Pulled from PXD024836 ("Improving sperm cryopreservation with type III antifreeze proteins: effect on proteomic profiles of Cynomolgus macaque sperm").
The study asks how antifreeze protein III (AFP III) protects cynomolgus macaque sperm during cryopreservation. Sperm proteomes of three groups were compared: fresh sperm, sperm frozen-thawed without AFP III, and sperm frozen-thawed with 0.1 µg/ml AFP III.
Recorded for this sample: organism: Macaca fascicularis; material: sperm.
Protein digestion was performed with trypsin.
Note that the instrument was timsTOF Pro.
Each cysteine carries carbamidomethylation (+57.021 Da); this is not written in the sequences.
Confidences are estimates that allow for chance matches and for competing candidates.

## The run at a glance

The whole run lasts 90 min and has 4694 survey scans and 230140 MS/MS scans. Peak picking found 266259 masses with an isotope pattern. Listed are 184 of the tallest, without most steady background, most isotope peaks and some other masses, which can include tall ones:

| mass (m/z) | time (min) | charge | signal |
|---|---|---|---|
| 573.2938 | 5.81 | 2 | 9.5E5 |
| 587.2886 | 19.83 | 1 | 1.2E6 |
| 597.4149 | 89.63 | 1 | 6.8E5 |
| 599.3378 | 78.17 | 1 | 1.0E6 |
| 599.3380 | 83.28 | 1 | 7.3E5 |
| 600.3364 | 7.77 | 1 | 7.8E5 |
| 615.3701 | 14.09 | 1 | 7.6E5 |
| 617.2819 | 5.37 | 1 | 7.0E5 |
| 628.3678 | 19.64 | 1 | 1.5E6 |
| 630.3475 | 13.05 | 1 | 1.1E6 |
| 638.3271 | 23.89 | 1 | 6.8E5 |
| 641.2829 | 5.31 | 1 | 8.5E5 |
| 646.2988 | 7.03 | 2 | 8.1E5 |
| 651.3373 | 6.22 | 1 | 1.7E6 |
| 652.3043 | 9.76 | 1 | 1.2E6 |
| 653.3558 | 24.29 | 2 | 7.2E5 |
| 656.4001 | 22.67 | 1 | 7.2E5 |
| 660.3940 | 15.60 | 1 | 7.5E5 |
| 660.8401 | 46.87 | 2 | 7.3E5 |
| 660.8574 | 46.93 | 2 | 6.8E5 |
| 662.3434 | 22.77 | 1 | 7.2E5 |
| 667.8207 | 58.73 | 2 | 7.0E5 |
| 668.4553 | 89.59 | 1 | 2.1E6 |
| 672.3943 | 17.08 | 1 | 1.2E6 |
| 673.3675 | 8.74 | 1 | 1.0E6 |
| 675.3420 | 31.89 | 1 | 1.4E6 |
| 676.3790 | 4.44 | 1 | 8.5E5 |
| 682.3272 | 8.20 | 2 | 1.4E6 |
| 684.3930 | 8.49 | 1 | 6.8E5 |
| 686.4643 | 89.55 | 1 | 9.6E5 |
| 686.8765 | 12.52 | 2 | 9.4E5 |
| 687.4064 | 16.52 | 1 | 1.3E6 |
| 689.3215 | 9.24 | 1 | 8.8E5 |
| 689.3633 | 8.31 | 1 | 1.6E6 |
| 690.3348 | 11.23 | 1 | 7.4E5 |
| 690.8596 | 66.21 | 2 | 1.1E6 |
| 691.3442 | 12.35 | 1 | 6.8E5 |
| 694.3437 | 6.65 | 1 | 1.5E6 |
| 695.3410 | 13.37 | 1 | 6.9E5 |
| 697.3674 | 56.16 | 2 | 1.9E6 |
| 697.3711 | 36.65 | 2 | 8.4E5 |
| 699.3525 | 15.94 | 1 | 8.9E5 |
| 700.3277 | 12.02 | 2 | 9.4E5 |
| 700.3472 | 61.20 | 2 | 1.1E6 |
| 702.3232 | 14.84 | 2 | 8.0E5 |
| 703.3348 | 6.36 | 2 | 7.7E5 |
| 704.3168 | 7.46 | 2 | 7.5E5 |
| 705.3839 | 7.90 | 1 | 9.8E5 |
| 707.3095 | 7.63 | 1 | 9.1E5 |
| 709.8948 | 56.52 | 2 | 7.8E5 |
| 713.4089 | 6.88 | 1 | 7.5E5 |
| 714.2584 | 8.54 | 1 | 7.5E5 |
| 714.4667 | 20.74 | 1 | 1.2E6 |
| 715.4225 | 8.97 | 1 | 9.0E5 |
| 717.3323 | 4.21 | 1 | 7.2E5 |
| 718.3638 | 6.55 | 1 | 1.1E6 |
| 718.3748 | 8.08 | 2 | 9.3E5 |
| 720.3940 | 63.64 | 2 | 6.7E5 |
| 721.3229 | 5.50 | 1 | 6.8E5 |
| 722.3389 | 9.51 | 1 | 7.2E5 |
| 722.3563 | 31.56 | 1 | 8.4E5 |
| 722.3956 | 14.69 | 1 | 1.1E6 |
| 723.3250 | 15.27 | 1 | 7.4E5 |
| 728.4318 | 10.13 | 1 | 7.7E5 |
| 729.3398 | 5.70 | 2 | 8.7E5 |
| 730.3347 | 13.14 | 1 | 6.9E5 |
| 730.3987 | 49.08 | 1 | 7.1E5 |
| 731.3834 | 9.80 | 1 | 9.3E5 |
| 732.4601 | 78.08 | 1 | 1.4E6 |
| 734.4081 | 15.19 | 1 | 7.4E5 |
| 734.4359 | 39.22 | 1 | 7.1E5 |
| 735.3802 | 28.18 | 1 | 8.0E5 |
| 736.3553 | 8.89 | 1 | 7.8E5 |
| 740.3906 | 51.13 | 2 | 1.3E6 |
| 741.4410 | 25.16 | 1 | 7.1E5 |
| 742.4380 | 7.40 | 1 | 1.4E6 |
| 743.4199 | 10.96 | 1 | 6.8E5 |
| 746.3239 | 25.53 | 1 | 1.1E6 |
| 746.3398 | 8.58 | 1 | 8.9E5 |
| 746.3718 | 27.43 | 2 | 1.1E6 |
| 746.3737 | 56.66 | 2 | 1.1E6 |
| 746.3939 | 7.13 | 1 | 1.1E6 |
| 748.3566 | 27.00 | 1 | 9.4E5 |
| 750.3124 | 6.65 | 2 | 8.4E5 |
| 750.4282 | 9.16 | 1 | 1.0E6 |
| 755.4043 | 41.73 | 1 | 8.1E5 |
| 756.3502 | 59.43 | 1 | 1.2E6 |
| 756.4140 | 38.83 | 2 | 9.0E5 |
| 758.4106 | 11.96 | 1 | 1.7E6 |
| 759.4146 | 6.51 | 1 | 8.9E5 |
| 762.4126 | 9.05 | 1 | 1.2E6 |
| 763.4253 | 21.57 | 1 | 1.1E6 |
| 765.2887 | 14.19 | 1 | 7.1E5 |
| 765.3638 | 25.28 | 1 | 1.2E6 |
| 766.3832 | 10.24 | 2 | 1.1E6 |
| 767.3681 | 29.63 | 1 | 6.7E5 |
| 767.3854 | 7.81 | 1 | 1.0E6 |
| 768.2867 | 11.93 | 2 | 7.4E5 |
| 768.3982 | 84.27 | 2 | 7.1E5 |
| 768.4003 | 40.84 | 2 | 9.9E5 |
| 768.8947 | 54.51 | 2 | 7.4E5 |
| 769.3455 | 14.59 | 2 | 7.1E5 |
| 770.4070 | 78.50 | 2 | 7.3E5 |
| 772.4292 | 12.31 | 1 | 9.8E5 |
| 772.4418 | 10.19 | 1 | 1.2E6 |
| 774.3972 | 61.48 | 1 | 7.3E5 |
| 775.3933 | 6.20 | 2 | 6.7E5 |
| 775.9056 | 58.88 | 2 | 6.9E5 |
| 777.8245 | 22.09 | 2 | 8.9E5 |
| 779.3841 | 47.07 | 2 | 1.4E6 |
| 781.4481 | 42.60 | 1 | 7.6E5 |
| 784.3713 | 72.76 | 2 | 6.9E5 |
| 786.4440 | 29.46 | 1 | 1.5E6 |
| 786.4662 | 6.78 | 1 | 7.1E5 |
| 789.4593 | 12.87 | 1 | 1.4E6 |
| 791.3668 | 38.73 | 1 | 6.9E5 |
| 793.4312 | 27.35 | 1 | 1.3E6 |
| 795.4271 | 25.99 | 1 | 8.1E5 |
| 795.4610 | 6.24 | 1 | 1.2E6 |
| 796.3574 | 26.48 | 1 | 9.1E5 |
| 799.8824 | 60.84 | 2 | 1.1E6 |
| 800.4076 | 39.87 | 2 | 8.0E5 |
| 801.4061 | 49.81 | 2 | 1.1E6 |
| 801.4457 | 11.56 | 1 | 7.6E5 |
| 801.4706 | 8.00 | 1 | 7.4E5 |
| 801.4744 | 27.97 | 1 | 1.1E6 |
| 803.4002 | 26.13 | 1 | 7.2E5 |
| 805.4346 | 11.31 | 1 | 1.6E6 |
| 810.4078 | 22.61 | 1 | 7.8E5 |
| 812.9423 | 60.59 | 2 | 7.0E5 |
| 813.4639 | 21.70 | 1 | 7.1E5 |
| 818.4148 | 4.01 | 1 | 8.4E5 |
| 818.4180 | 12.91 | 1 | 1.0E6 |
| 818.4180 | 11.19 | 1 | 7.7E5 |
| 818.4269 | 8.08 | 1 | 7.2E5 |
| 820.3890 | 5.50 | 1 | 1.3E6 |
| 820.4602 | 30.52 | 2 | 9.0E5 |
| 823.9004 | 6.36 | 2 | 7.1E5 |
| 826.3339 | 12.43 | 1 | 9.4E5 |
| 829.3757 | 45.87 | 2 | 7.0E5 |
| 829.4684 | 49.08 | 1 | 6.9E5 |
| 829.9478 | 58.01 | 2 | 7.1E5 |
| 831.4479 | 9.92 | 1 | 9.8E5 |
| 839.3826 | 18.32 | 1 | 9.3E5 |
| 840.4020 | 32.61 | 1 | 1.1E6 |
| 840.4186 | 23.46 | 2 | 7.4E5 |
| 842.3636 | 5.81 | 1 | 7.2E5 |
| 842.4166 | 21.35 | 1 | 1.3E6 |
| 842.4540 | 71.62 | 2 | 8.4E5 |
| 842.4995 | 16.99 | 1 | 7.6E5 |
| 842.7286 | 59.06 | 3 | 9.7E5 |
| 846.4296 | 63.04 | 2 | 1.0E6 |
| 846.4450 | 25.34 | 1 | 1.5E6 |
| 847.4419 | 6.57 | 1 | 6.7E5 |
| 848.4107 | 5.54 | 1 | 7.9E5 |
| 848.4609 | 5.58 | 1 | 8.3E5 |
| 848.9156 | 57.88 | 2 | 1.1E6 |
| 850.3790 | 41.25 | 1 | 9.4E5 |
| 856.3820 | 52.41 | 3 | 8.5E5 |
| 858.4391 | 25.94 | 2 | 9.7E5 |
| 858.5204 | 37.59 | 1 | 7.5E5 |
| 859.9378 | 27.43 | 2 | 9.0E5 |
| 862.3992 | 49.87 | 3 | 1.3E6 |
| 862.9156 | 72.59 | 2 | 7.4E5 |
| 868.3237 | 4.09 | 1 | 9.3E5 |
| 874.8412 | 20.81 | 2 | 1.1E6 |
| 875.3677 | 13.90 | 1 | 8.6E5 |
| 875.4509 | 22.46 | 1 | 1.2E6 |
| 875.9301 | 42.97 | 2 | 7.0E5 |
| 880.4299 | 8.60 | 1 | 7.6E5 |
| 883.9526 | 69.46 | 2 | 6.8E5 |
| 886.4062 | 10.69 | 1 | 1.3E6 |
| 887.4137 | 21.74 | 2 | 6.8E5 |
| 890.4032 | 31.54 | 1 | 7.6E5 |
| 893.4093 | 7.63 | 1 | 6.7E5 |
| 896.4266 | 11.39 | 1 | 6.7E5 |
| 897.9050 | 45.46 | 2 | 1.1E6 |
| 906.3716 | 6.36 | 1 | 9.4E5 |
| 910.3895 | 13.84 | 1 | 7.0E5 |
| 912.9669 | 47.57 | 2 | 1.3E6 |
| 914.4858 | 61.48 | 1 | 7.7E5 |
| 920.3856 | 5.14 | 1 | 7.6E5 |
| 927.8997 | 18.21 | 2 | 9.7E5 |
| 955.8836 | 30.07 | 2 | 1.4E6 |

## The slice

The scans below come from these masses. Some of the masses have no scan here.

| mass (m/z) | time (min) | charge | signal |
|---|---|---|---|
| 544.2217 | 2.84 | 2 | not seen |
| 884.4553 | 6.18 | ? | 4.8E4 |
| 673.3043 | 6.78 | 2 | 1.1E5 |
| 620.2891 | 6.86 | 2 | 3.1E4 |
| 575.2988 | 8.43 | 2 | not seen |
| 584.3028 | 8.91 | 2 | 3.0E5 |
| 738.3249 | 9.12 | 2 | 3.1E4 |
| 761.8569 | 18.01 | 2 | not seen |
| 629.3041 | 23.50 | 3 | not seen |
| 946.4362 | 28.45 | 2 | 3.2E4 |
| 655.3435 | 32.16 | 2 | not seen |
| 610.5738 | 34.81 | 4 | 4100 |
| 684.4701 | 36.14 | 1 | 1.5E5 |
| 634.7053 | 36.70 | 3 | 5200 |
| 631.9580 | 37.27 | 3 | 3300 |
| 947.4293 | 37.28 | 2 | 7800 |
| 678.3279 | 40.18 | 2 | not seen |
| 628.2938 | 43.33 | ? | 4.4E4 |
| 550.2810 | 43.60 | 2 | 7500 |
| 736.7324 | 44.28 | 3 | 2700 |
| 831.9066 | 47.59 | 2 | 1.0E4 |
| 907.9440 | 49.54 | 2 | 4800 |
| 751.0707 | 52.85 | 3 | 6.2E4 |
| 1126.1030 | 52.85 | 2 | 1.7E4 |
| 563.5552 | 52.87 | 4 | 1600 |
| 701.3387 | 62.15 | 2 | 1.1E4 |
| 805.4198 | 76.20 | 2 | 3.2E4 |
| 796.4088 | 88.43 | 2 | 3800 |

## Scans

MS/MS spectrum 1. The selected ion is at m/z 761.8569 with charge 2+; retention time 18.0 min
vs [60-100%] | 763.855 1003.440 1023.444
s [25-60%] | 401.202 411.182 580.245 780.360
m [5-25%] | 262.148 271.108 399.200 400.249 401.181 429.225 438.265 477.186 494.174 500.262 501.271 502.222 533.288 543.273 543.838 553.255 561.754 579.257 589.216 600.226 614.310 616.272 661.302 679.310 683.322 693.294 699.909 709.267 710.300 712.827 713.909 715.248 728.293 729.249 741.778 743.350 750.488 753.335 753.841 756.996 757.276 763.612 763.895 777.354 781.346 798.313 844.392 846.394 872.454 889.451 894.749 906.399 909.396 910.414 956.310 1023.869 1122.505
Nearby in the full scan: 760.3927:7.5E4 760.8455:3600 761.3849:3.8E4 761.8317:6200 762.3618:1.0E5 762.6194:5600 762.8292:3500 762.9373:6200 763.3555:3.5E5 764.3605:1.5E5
Interpretation: ASELVNETVSACSR
Estimated probability: 0.99
Fragment annotation: y2 = 262.148 | b4 = 401.202 | b5 = 500.262 | y10-NH3++ = 553.255 | y10++ = 561.754 | y5 = 580.245 | b6 = 614.310 | y6-H2O = 661.302 | y6 = 679.310 | b7 = 743.350 | p-NH3++ = 753.335 | p-NH3++ isotope = 753.841 | y7 = 780.360 | b8 = 844.392 | y8 = 909.396 | y9 = 1023.444 | y10 = 1122.505

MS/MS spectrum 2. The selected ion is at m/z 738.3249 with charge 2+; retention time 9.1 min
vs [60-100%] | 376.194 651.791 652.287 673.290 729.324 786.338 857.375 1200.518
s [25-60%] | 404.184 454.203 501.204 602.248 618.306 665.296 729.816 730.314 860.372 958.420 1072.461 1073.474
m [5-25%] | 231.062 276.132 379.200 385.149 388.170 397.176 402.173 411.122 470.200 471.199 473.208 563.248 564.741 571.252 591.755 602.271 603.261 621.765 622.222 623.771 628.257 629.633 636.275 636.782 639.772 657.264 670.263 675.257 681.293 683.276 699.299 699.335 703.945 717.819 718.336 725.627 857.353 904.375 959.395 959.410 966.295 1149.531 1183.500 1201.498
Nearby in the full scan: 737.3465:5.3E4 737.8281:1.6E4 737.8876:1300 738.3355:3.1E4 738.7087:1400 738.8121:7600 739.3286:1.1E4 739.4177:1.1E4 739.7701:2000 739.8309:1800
Interpretation: FGAGANTASQTCYK
Estimated probability: 0.99
Fragment annotation: b3 = 276.132 | a5 = 376.194 | b5 = 404.184 | y3 = 470.200 | y8-NH3++ = 471.199 | b6-NH3 = 501.204 | y10-H2O++ = 563.248 | y4 = 571.252 | y11-H2O++ = 591.755 | b7-NH3 = 602.248 | y12++ = 636.275 | y12++ isotope = 636.782 | b8-NH3 = 673.290 | y5-H2O = 681.293 | y5 = 699.299 | p-H2O++ = 729.324 | p-NH3++ = 729.816 | p-NH3++ isotope = 730.314 | y6 = 786.338 | y7 = 857.375 | y8 = 958.420 | y9 = 1072.461 | y11-NH3 = 1183.500 | y11 = 1200.518

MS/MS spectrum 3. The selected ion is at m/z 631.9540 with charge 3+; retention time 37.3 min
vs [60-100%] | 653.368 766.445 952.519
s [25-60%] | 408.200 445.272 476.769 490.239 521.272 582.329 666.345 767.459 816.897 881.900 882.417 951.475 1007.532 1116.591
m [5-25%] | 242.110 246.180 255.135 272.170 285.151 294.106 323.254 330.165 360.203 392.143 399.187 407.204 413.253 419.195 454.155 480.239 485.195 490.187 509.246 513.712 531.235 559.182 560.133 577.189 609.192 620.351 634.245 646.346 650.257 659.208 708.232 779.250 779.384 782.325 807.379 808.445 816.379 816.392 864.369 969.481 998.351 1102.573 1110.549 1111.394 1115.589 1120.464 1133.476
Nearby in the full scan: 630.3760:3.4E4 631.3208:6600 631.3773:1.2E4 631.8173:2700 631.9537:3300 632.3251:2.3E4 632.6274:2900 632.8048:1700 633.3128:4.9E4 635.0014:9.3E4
Interpretation: MMGDEGSAYWIAHQAVK
Estimated probability: 0.99
Fragment annotation: y2 = 246.180 | y4 = 445.272 | y8++ = 476.769 | y5 = 582.329 | y6 = 653.368 | b7 = 708.232 | y7 = 766.445 | b8 = 779.250 | y15-H2O++ = 807.379 | y15++ = 816.392 | y16++ = 881.900 | y8 = 952.519 | y9 = 1115.589

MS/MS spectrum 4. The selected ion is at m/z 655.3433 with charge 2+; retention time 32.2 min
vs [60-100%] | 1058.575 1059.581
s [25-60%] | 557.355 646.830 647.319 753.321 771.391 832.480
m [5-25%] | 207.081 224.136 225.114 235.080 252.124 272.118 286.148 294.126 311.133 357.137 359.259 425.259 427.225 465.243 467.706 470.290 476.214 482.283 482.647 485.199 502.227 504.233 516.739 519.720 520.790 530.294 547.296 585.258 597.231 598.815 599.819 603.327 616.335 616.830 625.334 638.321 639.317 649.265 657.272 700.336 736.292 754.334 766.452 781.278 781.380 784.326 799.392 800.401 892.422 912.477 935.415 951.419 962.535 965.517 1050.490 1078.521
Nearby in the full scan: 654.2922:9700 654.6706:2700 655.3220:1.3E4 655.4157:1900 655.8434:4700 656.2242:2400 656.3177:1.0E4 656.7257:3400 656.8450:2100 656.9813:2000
Interpretation: NHPEFQPTVIK
Estimated probability: 0.98
Fragment annotation: b2-NH3 = 235.080 | y3 = 359.259 | b8++ = 476.214 | b9-H2O++ = 516.739 | y9-H2O++ = 520.790 | y5 = 557.355 | p-NH3++ = 646.830 | b6-NH3 = 736.292 | b6 = 753.321 | y7 = 832.480 | b8 = 951.419 | b9 = 1050.490 | y9 = 1058.575 | y9 isotope = 1059.581

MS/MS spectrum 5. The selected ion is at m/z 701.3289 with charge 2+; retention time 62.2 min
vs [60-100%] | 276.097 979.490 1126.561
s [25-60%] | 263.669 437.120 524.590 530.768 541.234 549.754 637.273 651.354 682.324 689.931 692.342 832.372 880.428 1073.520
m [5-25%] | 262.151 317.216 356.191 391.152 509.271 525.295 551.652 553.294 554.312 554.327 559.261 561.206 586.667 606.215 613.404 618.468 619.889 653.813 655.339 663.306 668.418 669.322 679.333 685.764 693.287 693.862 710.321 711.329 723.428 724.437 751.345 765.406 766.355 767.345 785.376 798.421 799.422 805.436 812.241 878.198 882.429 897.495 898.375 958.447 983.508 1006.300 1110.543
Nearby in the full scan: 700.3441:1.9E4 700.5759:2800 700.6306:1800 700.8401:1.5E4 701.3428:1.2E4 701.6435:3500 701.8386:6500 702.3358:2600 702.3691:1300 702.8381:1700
Interpretation: DNVPFHGIVFPC
Estimated probability: 0.50
Close rivals: DNVPFHGLVFPC (prob. 0.50)
Mass alone cannot separate the I and L versions.
Fragment annotation (first sequence): y2 = 276.097 | int(PFHGIV) = 651.354 | a6 = 682.324 | y6 = 692.342 | b6-NH3 = 693.287 | b6 = 710.321 | b7 = 767.345 | b8 = 880.428 | b9 = 979.490 | y9 = 1073.520 | b10 = 1126.561

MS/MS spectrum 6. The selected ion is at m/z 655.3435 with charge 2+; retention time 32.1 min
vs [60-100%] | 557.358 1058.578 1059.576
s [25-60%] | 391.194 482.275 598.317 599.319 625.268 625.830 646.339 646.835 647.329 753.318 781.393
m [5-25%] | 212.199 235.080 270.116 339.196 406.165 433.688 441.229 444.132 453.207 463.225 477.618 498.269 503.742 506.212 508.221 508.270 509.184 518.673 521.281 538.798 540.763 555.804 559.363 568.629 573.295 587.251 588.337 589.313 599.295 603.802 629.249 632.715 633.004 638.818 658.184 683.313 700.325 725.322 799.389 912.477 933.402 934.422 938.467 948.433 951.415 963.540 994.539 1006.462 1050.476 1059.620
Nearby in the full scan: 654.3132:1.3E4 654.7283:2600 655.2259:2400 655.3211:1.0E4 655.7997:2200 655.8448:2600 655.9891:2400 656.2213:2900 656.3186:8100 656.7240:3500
Same precursor as scan 4 and at about the same time. Shared peaks include scan 4's b6, b8, b9, y5 and y9.
Interpretation: NHPEFQPTVIK
Estimated probability: 0.99
Fragment annotation: b2-NH3 = 235.080 | y9-NH3++ = 521.281 | y5 = 557.358 | y10-H2O++ = 589.313 | y10++ = 598.317 | b5 = 625.268 | p-H2O++ = 646.339 | p-NH3++ = 646.835 | a6 = 725.322 | b6 = 753.318 | b8-H2O = 933.402 | b8 = 951.415 | b9 = 1050.476 | y9 = 1058.578 | y9 isotope = 1059.576

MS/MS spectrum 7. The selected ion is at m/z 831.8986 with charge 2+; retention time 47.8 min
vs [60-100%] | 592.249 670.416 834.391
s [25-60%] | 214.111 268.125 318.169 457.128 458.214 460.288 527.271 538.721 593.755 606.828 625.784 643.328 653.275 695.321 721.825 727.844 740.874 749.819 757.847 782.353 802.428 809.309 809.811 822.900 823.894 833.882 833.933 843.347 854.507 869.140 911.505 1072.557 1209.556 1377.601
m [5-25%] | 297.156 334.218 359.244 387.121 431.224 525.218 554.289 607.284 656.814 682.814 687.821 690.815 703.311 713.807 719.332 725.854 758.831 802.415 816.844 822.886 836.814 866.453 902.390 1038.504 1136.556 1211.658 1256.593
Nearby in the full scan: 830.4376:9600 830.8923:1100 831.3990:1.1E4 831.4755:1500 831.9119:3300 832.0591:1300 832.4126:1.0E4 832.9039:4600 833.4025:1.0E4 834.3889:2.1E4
Interpretation: unidentified

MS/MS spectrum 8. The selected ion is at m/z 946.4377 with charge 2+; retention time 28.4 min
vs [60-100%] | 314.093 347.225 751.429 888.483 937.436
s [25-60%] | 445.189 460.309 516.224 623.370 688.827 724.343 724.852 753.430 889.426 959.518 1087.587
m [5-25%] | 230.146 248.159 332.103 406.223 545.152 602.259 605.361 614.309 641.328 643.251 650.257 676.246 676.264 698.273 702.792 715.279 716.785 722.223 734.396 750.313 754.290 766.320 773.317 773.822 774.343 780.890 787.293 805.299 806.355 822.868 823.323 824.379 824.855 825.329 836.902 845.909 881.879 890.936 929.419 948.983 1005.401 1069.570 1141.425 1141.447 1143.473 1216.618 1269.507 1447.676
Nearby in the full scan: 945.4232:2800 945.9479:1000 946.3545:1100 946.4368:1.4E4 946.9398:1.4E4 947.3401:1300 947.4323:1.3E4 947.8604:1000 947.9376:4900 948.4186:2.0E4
Interpretation: DSELACEQAHQYLVTK
Estimated probability: 0.99
Fragment annotation: y2-H2O = 230.146 | y2 = 248.159 | b3-H2O = 314.093 | b3 = 332.103 | y3 = 347.225 | b4 = 445.189 | y4 = 460.309 | b5 = 516.224 | y5-H2O = 605.361 | y5 = 623.370 | b6 = 676.264 | y11++ = 688.827 | b12++ = 716.785 | y12++ = 724.343 | y6-NH3 = 734.396 | y6 = 751.429 | b13++ = 773.317 | b13++ isotope = 773.822 | y13++ = 780.890 | b7-H2O = 787.293 | b7 = 805.299 | b14++ = 822.868 | y14-NH3++ = 836.902 | y7 = 888.483 | p-H2O++ = 937.436 | y8 = 959.518 | y9-H2O = 1069.570 | y9 = 1087.587 | b10 = 1141.447 | y10 = 1216.618 | b11 = 1269.507 | y12 = 1447.676

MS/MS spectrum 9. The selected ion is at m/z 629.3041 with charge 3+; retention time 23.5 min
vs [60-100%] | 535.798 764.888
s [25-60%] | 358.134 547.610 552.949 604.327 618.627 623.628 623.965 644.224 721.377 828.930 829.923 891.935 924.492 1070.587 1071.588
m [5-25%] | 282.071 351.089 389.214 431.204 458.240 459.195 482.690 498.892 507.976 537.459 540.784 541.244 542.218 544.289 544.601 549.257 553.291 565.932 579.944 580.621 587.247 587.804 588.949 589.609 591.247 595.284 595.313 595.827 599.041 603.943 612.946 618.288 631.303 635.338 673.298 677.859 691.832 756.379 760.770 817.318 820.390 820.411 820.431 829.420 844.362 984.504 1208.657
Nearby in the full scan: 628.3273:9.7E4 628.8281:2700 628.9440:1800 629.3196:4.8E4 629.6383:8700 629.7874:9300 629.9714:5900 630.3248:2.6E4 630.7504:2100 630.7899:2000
Interpretation: DNQSSFHPERPISPFK
Estimated probability: 0.90
Fragment annotation: b3 = 358.134 | int(SSFH) = 459.195 | y9++ = 535.798 | y14+++ = 552.949 | b10-NH3++ = 591.247 | y10-H2O++ = 595.313 | y10++ = 604.327 | p-NH3+++ = 623.628 | p-NH3+++ isotope = 623.965 | y11++ = 677.859 | y12++ = 721.377 | y13-NH3++ = 756.379 | y13++ = 764.888 | y14-NH3++ = 820.411 | y14++ = 828.930 | y9 = 1070.587 | y9 isotope = 1071.588

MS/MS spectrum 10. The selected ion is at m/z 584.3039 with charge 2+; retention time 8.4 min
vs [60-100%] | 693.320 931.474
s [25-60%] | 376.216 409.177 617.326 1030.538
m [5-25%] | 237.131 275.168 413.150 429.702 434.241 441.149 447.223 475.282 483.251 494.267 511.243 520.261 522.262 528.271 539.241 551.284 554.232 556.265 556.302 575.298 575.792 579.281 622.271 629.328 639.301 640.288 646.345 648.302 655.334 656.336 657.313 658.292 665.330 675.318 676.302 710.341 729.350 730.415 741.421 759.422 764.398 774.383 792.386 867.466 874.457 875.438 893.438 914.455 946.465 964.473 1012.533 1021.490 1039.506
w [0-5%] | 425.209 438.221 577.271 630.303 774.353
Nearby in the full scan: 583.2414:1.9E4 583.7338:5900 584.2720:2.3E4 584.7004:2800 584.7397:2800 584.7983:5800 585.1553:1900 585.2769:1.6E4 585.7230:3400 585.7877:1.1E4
Interpretation: HVGDLGNVTAGK
Estimated probability: 0.99
Fragment annotation: b2 = 237.131 | y3 = 275.168 | y4 = 376.216 | b4 = 409.177 | b9-H2O++ = 438.221 | b9++ = 447.223 | y5 = 475.282 | a5 = 494.267 | b11++ = 511.243 | b5 = 522.262 | a6 = 551.284 | p-H2O++ = 575.298 | p-NH3++ = 575.792 | b6 = 579.281 | y7-NH3 = 629.328 | y7 = 646.345 | a7 = 665.330 | b7-H2O = 675.318 | b7-NH3 = 676.302 | b7 = 693.320 | y8-H2O = 741.421 | y8 = 759.422 | a8 = 764.398 | b8-H2O = 774.383 | b8 = 792.386 | y9 = 874.457 | b9-H2O = 875.438 | b9 = 893.438 | y10-NH3 = 914.455 | y10 = 931.474 | b10-H2O = 946.465 | b10 = 964.473 | y11-H2O = 1012.533 | b11 = 1021.490 | y11 = 1030.538

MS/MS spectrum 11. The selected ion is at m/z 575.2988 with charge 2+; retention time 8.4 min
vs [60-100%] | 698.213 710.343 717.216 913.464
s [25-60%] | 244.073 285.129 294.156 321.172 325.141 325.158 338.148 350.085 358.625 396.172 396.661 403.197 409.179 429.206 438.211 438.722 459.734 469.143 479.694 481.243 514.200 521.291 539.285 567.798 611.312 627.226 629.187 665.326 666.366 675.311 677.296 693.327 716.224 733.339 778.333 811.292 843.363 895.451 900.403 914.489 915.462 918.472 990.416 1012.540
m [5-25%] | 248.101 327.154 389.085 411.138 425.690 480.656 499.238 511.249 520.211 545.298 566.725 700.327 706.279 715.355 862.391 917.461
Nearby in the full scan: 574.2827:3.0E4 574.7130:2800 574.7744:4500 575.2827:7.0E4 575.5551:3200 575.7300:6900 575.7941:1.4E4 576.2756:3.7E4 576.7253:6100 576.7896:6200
Interpretation: HVGDLGNVT(-h2o)AGK
Estimated probability: 0.30
Close rivals: something unlisted (prob. 0.70)
Fragment annotation: b3 = 294.156 | b4 = 409.179 | b9++ = 438.211 | y7-NH3 = 611.312 | b7-H2O = 675.311 | b7 = 693.327 | y10-H2O = 895.451 | y10 = 913.464 | y11 = 1012.540

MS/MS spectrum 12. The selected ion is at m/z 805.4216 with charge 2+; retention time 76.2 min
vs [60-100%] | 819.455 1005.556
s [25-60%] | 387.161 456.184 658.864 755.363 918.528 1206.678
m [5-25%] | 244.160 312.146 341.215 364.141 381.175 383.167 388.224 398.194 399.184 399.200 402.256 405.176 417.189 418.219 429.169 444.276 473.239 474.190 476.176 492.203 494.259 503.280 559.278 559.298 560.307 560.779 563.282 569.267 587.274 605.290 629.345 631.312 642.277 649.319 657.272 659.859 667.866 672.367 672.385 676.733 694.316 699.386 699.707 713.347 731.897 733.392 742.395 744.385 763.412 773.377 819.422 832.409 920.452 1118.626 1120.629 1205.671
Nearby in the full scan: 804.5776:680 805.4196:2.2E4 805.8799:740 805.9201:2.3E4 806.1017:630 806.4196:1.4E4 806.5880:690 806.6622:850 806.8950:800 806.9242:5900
Interpretation: EFQSLSVFIDSIPK
Estimated probability: 0.99
Fragment annotation: y2 = 244.160 | b3-H2O = 387.161 | b3 = 405.176 | y4 = 444.276 | b4-H2O = 474.190 | b4 = 492.203 | y9++ = 503.280 | y5 = 559.298 | b5-H2O = 587.274 | b5 = 605.290 | y12-NH3++ = 658.864 | y6 = 672.385 | y13-H2O++ = 731.897 | b7-H2O = 773.377 | y7 = 819.455 | y8 = 918.528 | b8-H2O = 920.452 | y9 = 1005.556 | y10 = 1118.626 | y11 = 1205.671

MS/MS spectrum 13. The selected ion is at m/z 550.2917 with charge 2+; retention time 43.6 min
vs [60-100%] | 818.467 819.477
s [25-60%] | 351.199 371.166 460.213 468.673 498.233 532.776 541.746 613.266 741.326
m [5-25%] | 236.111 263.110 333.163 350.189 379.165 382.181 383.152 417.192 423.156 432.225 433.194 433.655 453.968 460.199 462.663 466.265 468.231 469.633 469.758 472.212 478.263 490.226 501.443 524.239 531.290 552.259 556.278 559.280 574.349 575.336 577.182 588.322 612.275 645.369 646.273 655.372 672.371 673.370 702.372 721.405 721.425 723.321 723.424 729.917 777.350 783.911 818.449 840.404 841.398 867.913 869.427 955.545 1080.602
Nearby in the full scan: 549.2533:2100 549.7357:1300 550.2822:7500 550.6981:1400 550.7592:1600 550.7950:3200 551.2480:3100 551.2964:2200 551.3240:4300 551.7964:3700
Interpretation: GSHPFSQVLK
Estimated probability: 0.99
Fragment annotation: b7++ = 371.166 | b4 = 379.165 | int(HPF) = 382.181 | int(PFSQ) = 460.213 | b9-H2O++ = 468.231 | y8-NH3++ = 469.758 | y8++ = 478.263 | int(PFSQV) = 559.280 | y5 = 574.349 | b6 = 613.266 | y6 = 721.425 | b7-H2O = 723.321 | b7 = 741.326 | y7 = 818.467 | b8 = 840.404 | y8 = 955.545

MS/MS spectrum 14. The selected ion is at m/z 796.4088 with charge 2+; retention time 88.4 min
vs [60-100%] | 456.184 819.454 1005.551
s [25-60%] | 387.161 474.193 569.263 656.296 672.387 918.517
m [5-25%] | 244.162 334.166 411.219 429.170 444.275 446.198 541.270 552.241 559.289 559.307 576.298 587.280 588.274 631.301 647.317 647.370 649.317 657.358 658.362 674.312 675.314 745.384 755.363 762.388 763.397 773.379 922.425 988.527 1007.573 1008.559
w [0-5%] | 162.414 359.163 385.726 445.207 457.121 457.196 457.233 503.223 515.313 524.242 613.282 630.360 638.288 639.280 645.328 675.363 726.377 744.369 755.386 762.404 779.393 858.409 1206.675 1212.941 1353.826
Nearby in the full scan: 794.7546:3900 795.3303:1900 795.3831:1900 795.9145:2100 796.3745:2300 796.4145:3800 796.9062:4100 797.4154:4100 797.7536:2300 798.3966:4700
Compared with scan 12, the neutral mass is about 18.03 Da lighter. The peaks in common include scan 12's y2, y4, y5, y6, y7, y8 and y9. Shifted by that mass: that scan's b3 to 387.161.
Interpretation: (pyro)-EFQSLSVFIDSIPK
Estimated probability: 0.75
Close rivals: something unlisted (prob. 0.25)
Fragment annotation: y2 = 244.162 | a3 = 359.163 | b3 = 387.161 | y4 = 444.275 | a4 = 446.198 | b4-H2O = 456.184 | b4 = 474.193 | y5 = 559.307 | b5-H2O = 569.263 | b5 = 587.280 | b6-H2O = 656.296 | y12-H2O++ = 658.362 | y6 = 672.387 | b6 = 674.312 | a7 = 745.384 | b7-H2O = 755.363 | b7 = 773.379 | y7 = 819.454 | y8 = 918.517 | y9-NH3 = 988.527 | y9 = 1005.551

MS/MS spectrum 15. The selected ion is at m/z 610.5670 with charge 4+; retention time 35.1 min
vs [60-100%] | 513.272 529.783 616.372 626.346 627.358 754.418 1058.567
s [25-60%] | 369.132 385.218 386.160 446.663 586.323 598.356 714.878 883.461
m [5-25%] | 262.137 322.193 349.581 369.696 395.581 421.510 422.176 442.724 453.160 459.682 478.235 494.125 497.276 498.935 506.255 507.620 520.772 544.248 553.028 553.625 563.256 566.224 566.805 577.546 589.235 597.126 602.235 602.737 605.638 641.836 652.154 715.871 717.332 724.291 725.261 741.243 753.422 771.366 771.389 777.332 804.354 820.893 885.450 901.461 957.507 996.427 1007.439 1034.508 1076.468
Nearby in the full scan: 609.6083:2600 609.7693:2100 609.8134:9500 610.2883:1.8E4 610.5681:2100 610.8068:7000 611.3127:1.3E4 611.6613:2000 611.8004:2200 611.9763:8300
Interpretation: LRDQIQEQEQITGFHTLAGVR
Estimated probability: 0.90
Fragment annotation: b3 = 385.218 | int(QEQ) = 386.160 | b8++ = 506.255 | b4 = 513.272 | y10-H2O++ = 520.772 | y10++ = 529.783 | y11++ = 586.323 | y6-H2O = 598.356 | y6 = 616.372 | b5 = 626.346 | y12-NH3++ = 641.836 | y13++ = 714.878 | y7 = 753.422 | b6 = 754.418 | b7 = 883.461 | y9 = 957.507 | y10 = 1058.567

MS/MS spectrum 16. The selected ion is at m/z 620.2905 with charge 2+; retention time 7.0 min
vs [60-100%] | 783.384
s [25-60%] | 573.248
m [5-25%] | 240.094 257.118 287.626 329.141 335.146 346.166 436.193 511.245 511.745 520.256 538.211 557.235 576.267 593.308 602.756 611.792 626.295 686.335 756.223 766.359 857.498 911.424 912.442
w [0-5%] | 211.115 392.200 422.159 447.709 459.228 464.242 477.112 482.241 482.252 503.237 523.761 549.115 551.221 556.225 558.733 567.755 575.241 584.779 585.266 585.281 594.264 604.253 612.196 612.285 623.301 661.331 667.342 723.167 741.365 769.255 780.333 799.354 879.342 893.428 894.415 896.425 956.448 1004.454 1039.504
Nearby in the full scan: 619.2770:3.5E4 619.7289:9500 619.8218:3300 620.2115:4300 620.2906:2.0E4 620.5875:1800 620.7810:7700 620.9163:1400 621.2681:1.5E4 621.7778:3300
Interpretation: AEQQPIHTCR
Estimated probability: 0.99
Fragment annotation: b3 = 329.141 | y2 = 335.146 | y6++ = 392.200 | y3 = 436.193 | y7-NH3++ = 447.709 | y8-H2O++ = 511.245 | y8-NH3++ = 511.745 | y8++ = 520.256 | y4-NH3 = 556.225 | y4 = 573.248 | y9-NH3++ = 576.267 | y9++ = 584.779 | y9++ isotope = 585.281 | p-NH3++ = 611.792 | b6 = 667.342 | y5 = 686.335 | y6-NH3 = 766.359 | y6 = 783.384 | y7-H2O = 893.428 | y7-NH3 = 894.415 | y8 = 1039.504

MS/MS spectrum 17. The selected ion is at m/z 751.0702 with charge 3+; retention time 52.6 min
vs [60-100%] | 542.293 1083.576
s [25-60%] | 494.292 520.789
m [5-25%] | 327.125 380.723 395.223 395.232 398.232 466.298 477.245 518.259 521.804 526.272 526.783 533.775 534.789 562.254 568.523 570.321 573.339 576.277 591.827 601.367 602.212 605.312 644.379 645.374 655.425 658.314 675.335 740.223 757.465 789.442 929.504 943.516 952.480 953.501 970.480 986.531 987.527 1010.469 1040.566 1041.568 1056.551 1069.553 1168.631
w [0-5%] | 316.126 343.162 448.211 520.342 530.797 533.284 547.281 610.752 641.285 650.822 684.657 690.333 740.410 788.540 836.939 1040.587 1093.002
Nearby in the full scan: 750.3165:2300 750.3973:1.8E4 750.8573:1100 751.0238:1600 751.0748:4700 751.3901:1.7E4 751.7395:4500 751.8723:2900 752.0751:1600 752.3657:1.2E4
Interpretation: VGINYQPPTVVPGGDLAK(carb)VQR
Estimated probability: 0.90
Fragment annotation: int(PGGD) = 327.125 | int(PPTV) = 395.223 | int(GINY) = 448.211 | int(PPTVV) = 494.292 | y10-H2O++ = 533.284 | y10-NH3++ = 533.775 | y10++ = 542.293 | b5 = 547.281 | y4 = 573.339 | y11++ = 591.827 | y5 = 644.379 | b6-NH3 = 658.314 | b6 = 675.335 | y14++ = 740.410 | y6 = 757.465 | y8 = 929.504 | b9-H2O = 952.480 | b9 = 970.480 | y9 = 986.531 | b10 = 1069.553 | y10 = 1083.576 | b11 = 1168.631

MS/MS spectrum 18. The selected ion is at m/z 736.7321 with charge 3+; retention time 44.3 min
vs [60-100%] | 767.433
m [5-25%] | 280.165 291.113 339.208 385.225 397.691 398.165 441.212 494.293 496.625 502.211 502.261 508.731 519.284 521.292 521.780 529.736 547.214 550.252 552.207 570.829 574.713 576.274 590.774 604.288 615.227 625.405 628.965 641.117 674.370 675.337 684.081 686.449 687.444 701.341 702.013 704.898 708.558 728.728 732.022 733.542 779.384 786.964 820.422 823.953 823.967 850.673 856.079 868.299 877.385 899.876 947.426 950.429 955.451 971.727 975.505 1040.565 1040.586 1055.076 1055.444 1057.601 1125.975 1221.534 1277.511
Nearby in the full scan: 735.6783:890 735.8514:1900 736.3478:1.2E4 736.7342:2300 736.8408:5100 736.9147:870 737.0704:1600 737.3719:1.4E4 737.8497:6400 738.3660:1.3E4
Interpretation: VGINYQPPTVVPGGDLAKVQR
Estimated probability: 0.60
Close rivals: something unlisted (prob. 0.40)
Fragment annotation: y3-NH3 = 385.225 | b6 = 675.337 | y15++ = 767.433 | y10 = 1040.586 | y20++ = 1055.076

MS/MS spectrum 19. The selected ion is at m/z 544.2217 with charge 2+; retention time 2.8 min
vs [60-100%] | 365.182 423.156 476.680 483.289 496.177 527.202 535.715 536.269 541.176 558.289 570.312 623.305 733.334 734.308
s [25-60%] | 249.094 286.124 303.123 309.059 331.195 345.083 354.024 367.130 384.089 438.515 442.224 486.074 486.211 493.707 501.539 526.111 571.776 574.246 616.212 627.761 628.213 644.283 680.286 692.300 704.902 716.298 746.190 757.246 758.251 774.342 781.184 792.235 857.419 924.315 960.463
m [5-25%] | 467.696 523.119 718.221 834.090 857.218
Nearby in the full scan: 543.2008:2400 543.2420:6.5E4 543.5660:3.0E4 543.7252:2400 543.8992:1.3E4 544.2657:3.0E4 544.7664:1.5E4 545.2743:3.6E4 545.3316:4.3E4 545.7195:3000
Interpretation: TDHNCEPSK
Estimated probability: 0.95
Fragment annotation: y3 = 331.195 | y4-H2O = 442.224 | y8++ = 493.707 | p-NH3++ = 535.715 | b5 = 628.213 | y6-H2O = 716.298 | y6 = 734.308 | b6 = 757.246 | b8-NH3 = 924.315

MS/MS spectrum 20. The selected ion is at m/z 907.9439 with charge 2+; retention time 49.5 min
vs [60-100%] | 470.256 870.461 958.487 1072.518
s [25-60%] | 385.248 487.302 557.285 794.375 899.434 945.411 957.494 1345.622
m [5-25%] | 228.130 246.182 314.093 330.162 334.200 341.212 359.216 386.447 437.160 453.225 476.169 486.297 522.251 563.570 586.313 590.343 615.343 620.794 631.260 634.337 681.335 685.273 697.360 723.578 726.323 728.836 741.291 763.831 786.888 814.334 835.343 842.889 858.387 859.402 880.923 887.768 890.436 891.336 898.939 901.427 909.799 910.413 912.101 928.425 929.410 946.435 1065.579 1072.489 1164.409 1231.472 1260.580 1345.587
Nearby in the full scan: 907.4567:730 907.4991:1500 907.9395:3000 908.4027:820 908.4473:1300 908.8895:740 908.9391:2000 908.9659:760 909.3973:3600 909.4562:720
Interpretation: LNLESWDSPGTETPIR
Estimated probability: 0.99
Fragment annotation: b2 = 228.130 | int(LES) = 330.162 | b3 = 341.212 | y3 = 385.248 | b4-NH3 = 453.225 | b4 = 470.256 | int(SWDS) = 476.169 | y4 = 486.297 | b5 = 557.285 | y5 = 615.343 | y11-H2O++ = 620.794 | b6-NH3 = 726.323 | y13-H2O++ = 728.836 | y14++ = 794.375 | y15-NH3++ = 842.889 | b7 = 858.387 | y8 = 870.461 | p-H2O++ = 898.939 | p-NH3++ = 899.434 | b8 = 945.411 | y9 = 957.494 | y10 = 1072.518 | y12 = 1345.622

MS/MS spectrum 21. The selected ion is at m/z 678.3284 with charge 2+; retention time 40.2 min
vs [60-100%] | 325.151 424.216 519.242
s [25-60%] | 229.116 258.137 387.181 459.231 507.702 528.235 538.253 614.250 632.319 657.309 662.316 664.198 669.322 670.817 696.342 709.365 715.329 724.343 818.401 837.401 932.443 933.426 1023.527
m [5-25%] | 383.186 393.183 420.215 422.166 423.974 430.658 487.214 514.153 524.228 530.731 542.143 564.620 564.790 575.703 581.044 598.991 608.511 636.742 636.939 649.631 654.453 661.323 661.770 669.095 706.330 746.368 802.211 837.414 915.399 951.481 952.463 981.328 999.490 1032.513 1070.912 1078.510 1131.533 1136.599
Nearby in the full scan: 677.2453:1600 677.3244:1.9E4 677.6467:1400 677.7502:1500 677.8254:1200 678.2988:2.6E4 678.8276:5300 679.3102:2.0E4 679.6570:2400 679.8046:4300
Interpretation: QD(-h2o)VVNWLNEEK
Estimated probability: 0.85
Close rivals: something unlisted (prob. 0.15)
Fragment annotation: b3 = 325.151 | y3-H2O = 387.181 | b4 = 424.216 | y4 = 519.242 | b5 = 538.253 | y5 = 632.319 | p-H2O++ = 669.322 | a6 = 696.342 | b6-H2O = 706.330 | b6 = 724.343 | y6 = 818.401 | b7 = 837.414 | y7 = 932.443 | b8 = 951.481

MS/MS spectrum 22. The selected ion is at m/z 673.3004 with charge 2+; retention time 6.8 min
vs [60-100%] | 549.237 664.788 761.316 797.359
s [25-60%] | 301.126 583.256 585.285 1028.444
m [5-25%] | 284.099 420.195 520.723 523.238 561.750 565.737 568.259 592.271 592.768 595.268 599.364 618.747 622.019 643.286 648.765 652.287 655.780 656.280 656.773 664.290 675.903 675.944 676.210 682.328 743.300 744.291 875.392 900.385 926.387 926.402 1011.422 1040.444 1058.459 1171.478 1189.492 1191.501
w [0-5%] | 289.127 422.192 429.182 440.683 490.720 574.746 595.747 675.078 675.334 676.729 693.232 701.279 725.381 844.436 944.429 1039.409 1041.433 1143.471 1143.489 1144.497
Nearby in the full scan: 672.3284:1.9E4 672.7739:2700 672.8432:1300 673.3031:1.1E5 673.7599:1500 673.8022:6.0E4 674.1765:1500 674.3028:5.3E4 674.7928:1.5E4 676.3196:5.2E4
Interpretation: YHQRPDENMR
Estimated probability: 0.99
Fragment annotation: y2-NH3 = 289.127 | b2 = 301.126 | y3 = 420.195 | b3 = 429.182 | b8++ = 520.723 | y8++ = 523.238 | y4 = 549.237 | b4-NH3 = 568.259 | y9-NH3++ = 583.256 | b4 = 585.285 | p-H2O++ = 664.290 | p-NH3++ = 664.788 | b5 = 682.328 | y6-H2O = 743.300 | y6-NH3 = 744.291 | y6 = 761.316 | b6 = 797.359 | y7-NH3 = 900.385 | b7 = 926.402 | y8-NH3 = 1028.444 | b8 = 1040.444 | a9 = 1143.489 | a9 isotope = 1144.497 | b9 = 1171.478

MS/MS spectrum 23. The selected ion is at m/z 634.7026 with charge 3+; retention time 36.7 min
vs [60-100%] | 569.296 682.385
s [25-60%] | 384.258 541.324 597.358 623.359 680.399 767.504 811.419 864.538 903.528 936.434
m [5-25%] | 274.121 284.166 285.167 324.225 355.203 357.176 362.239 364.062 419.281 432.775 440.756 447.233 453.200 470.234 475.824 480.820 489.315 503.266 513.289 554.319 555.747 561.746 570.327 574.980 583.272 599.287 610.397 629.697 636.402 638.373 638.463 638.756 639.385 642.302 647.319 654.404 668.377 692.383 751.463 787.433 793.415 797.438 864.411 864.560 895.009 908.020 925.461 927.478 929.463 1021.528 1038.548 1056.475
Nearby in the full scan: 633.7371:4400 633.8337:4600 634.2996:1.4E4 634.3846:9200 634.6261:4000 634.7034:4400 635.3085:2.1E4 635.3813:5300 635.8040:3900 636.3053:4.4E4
Interpretation: PTTLKPIILNEIVDAHK
Estimated probability: 0.75
Close rivals: PTTLKPIILNEIIDGHK (prob. 0.25)
The evidence is split between these peptides.
Fragment annotation (first sequence): y2 = 284.166 | int(PII) = 324.225 | y3 = 355.203 | b8++ = 432.775 | y4-NH3 = 453.200 | y4 = 470.234 | b9++ = 489.315 | b5 = 541.324 | y5 = 569.296 | b6 = 638.373 | y6 = 682.385 | b7 = 751.463 | y7-H2O = 793.415 | y7 = 811.419 | b8 = 864.560 | y8 = 925.461 | y9-NH3 = 1021.528 | y9 = 1038.548

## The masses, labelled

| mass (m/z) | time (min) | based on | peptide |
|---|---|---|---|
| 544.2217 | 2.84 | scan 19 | TDHNCEPSK |
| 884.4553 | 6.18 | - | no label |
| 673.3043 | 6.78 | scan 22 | YHQRPDENMR |
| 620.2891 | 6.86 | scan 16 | AEQQPIHTCR |
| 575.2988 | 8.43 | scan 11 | HVGDLGNVT(-h2o)AGK (only a guess) |
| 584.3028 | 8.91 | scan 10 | HVGDLGNVTAGK |
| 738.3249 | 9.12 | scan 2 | FGAGANTASQTCYK |
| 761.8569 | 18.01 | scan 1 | ASELVNETVSACSR |
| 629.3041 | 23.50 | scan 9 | DNQSSFHPERPISPFK |
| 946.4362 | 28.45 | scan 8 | DSELACEQAHQYLVTK |
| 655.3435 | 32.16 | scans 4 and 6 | NHPEFQPTVIK |
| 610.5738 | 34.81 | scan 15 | LRDQIQEQEQITGFHTLAGVR |
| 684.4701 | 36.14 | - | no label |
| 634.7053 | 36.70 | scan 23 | PTTLKPIILNEIVDAHK (uncertain) |
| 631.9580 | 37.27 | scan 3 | MMGDEGSAYWIAHQAVK |
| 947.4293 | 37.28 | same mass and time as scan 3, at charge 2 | MMGDEGSAYWIAHQAVK |
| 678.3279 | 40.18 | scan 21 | QD(-h2o)VVNWLNEEK |
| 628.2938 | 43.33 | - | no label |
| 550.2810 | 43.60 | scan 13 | GSHPFSQVLK |
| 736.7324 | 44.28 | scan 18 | VGINYQPPTVVPGGDLAKVQR (uncertain) |
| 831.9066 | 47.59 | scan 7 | no label |
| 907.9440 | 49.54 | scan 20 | LNLESWDSPGTETPIR |
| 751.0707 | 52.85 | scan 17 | VGINYQPPTVVPGGDLAK(carb)VQR |
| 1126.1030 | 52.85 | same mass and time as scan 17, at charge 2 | VGINYQPPTVVPGGDLAK(carb)VQR |
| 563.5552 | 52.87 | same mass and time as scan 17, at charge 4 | VGINYQPPTVVPGGDLAK(carb)VQR |
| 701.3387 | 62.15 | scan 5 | DNVPFHGIVFPC (I or L uncertain) |
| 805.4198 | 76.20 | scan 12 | EFQSLSVFIDSIPK |
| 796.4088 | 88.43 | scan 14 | (pyro)-EFQSLSVFIDSIPK (uncertain) |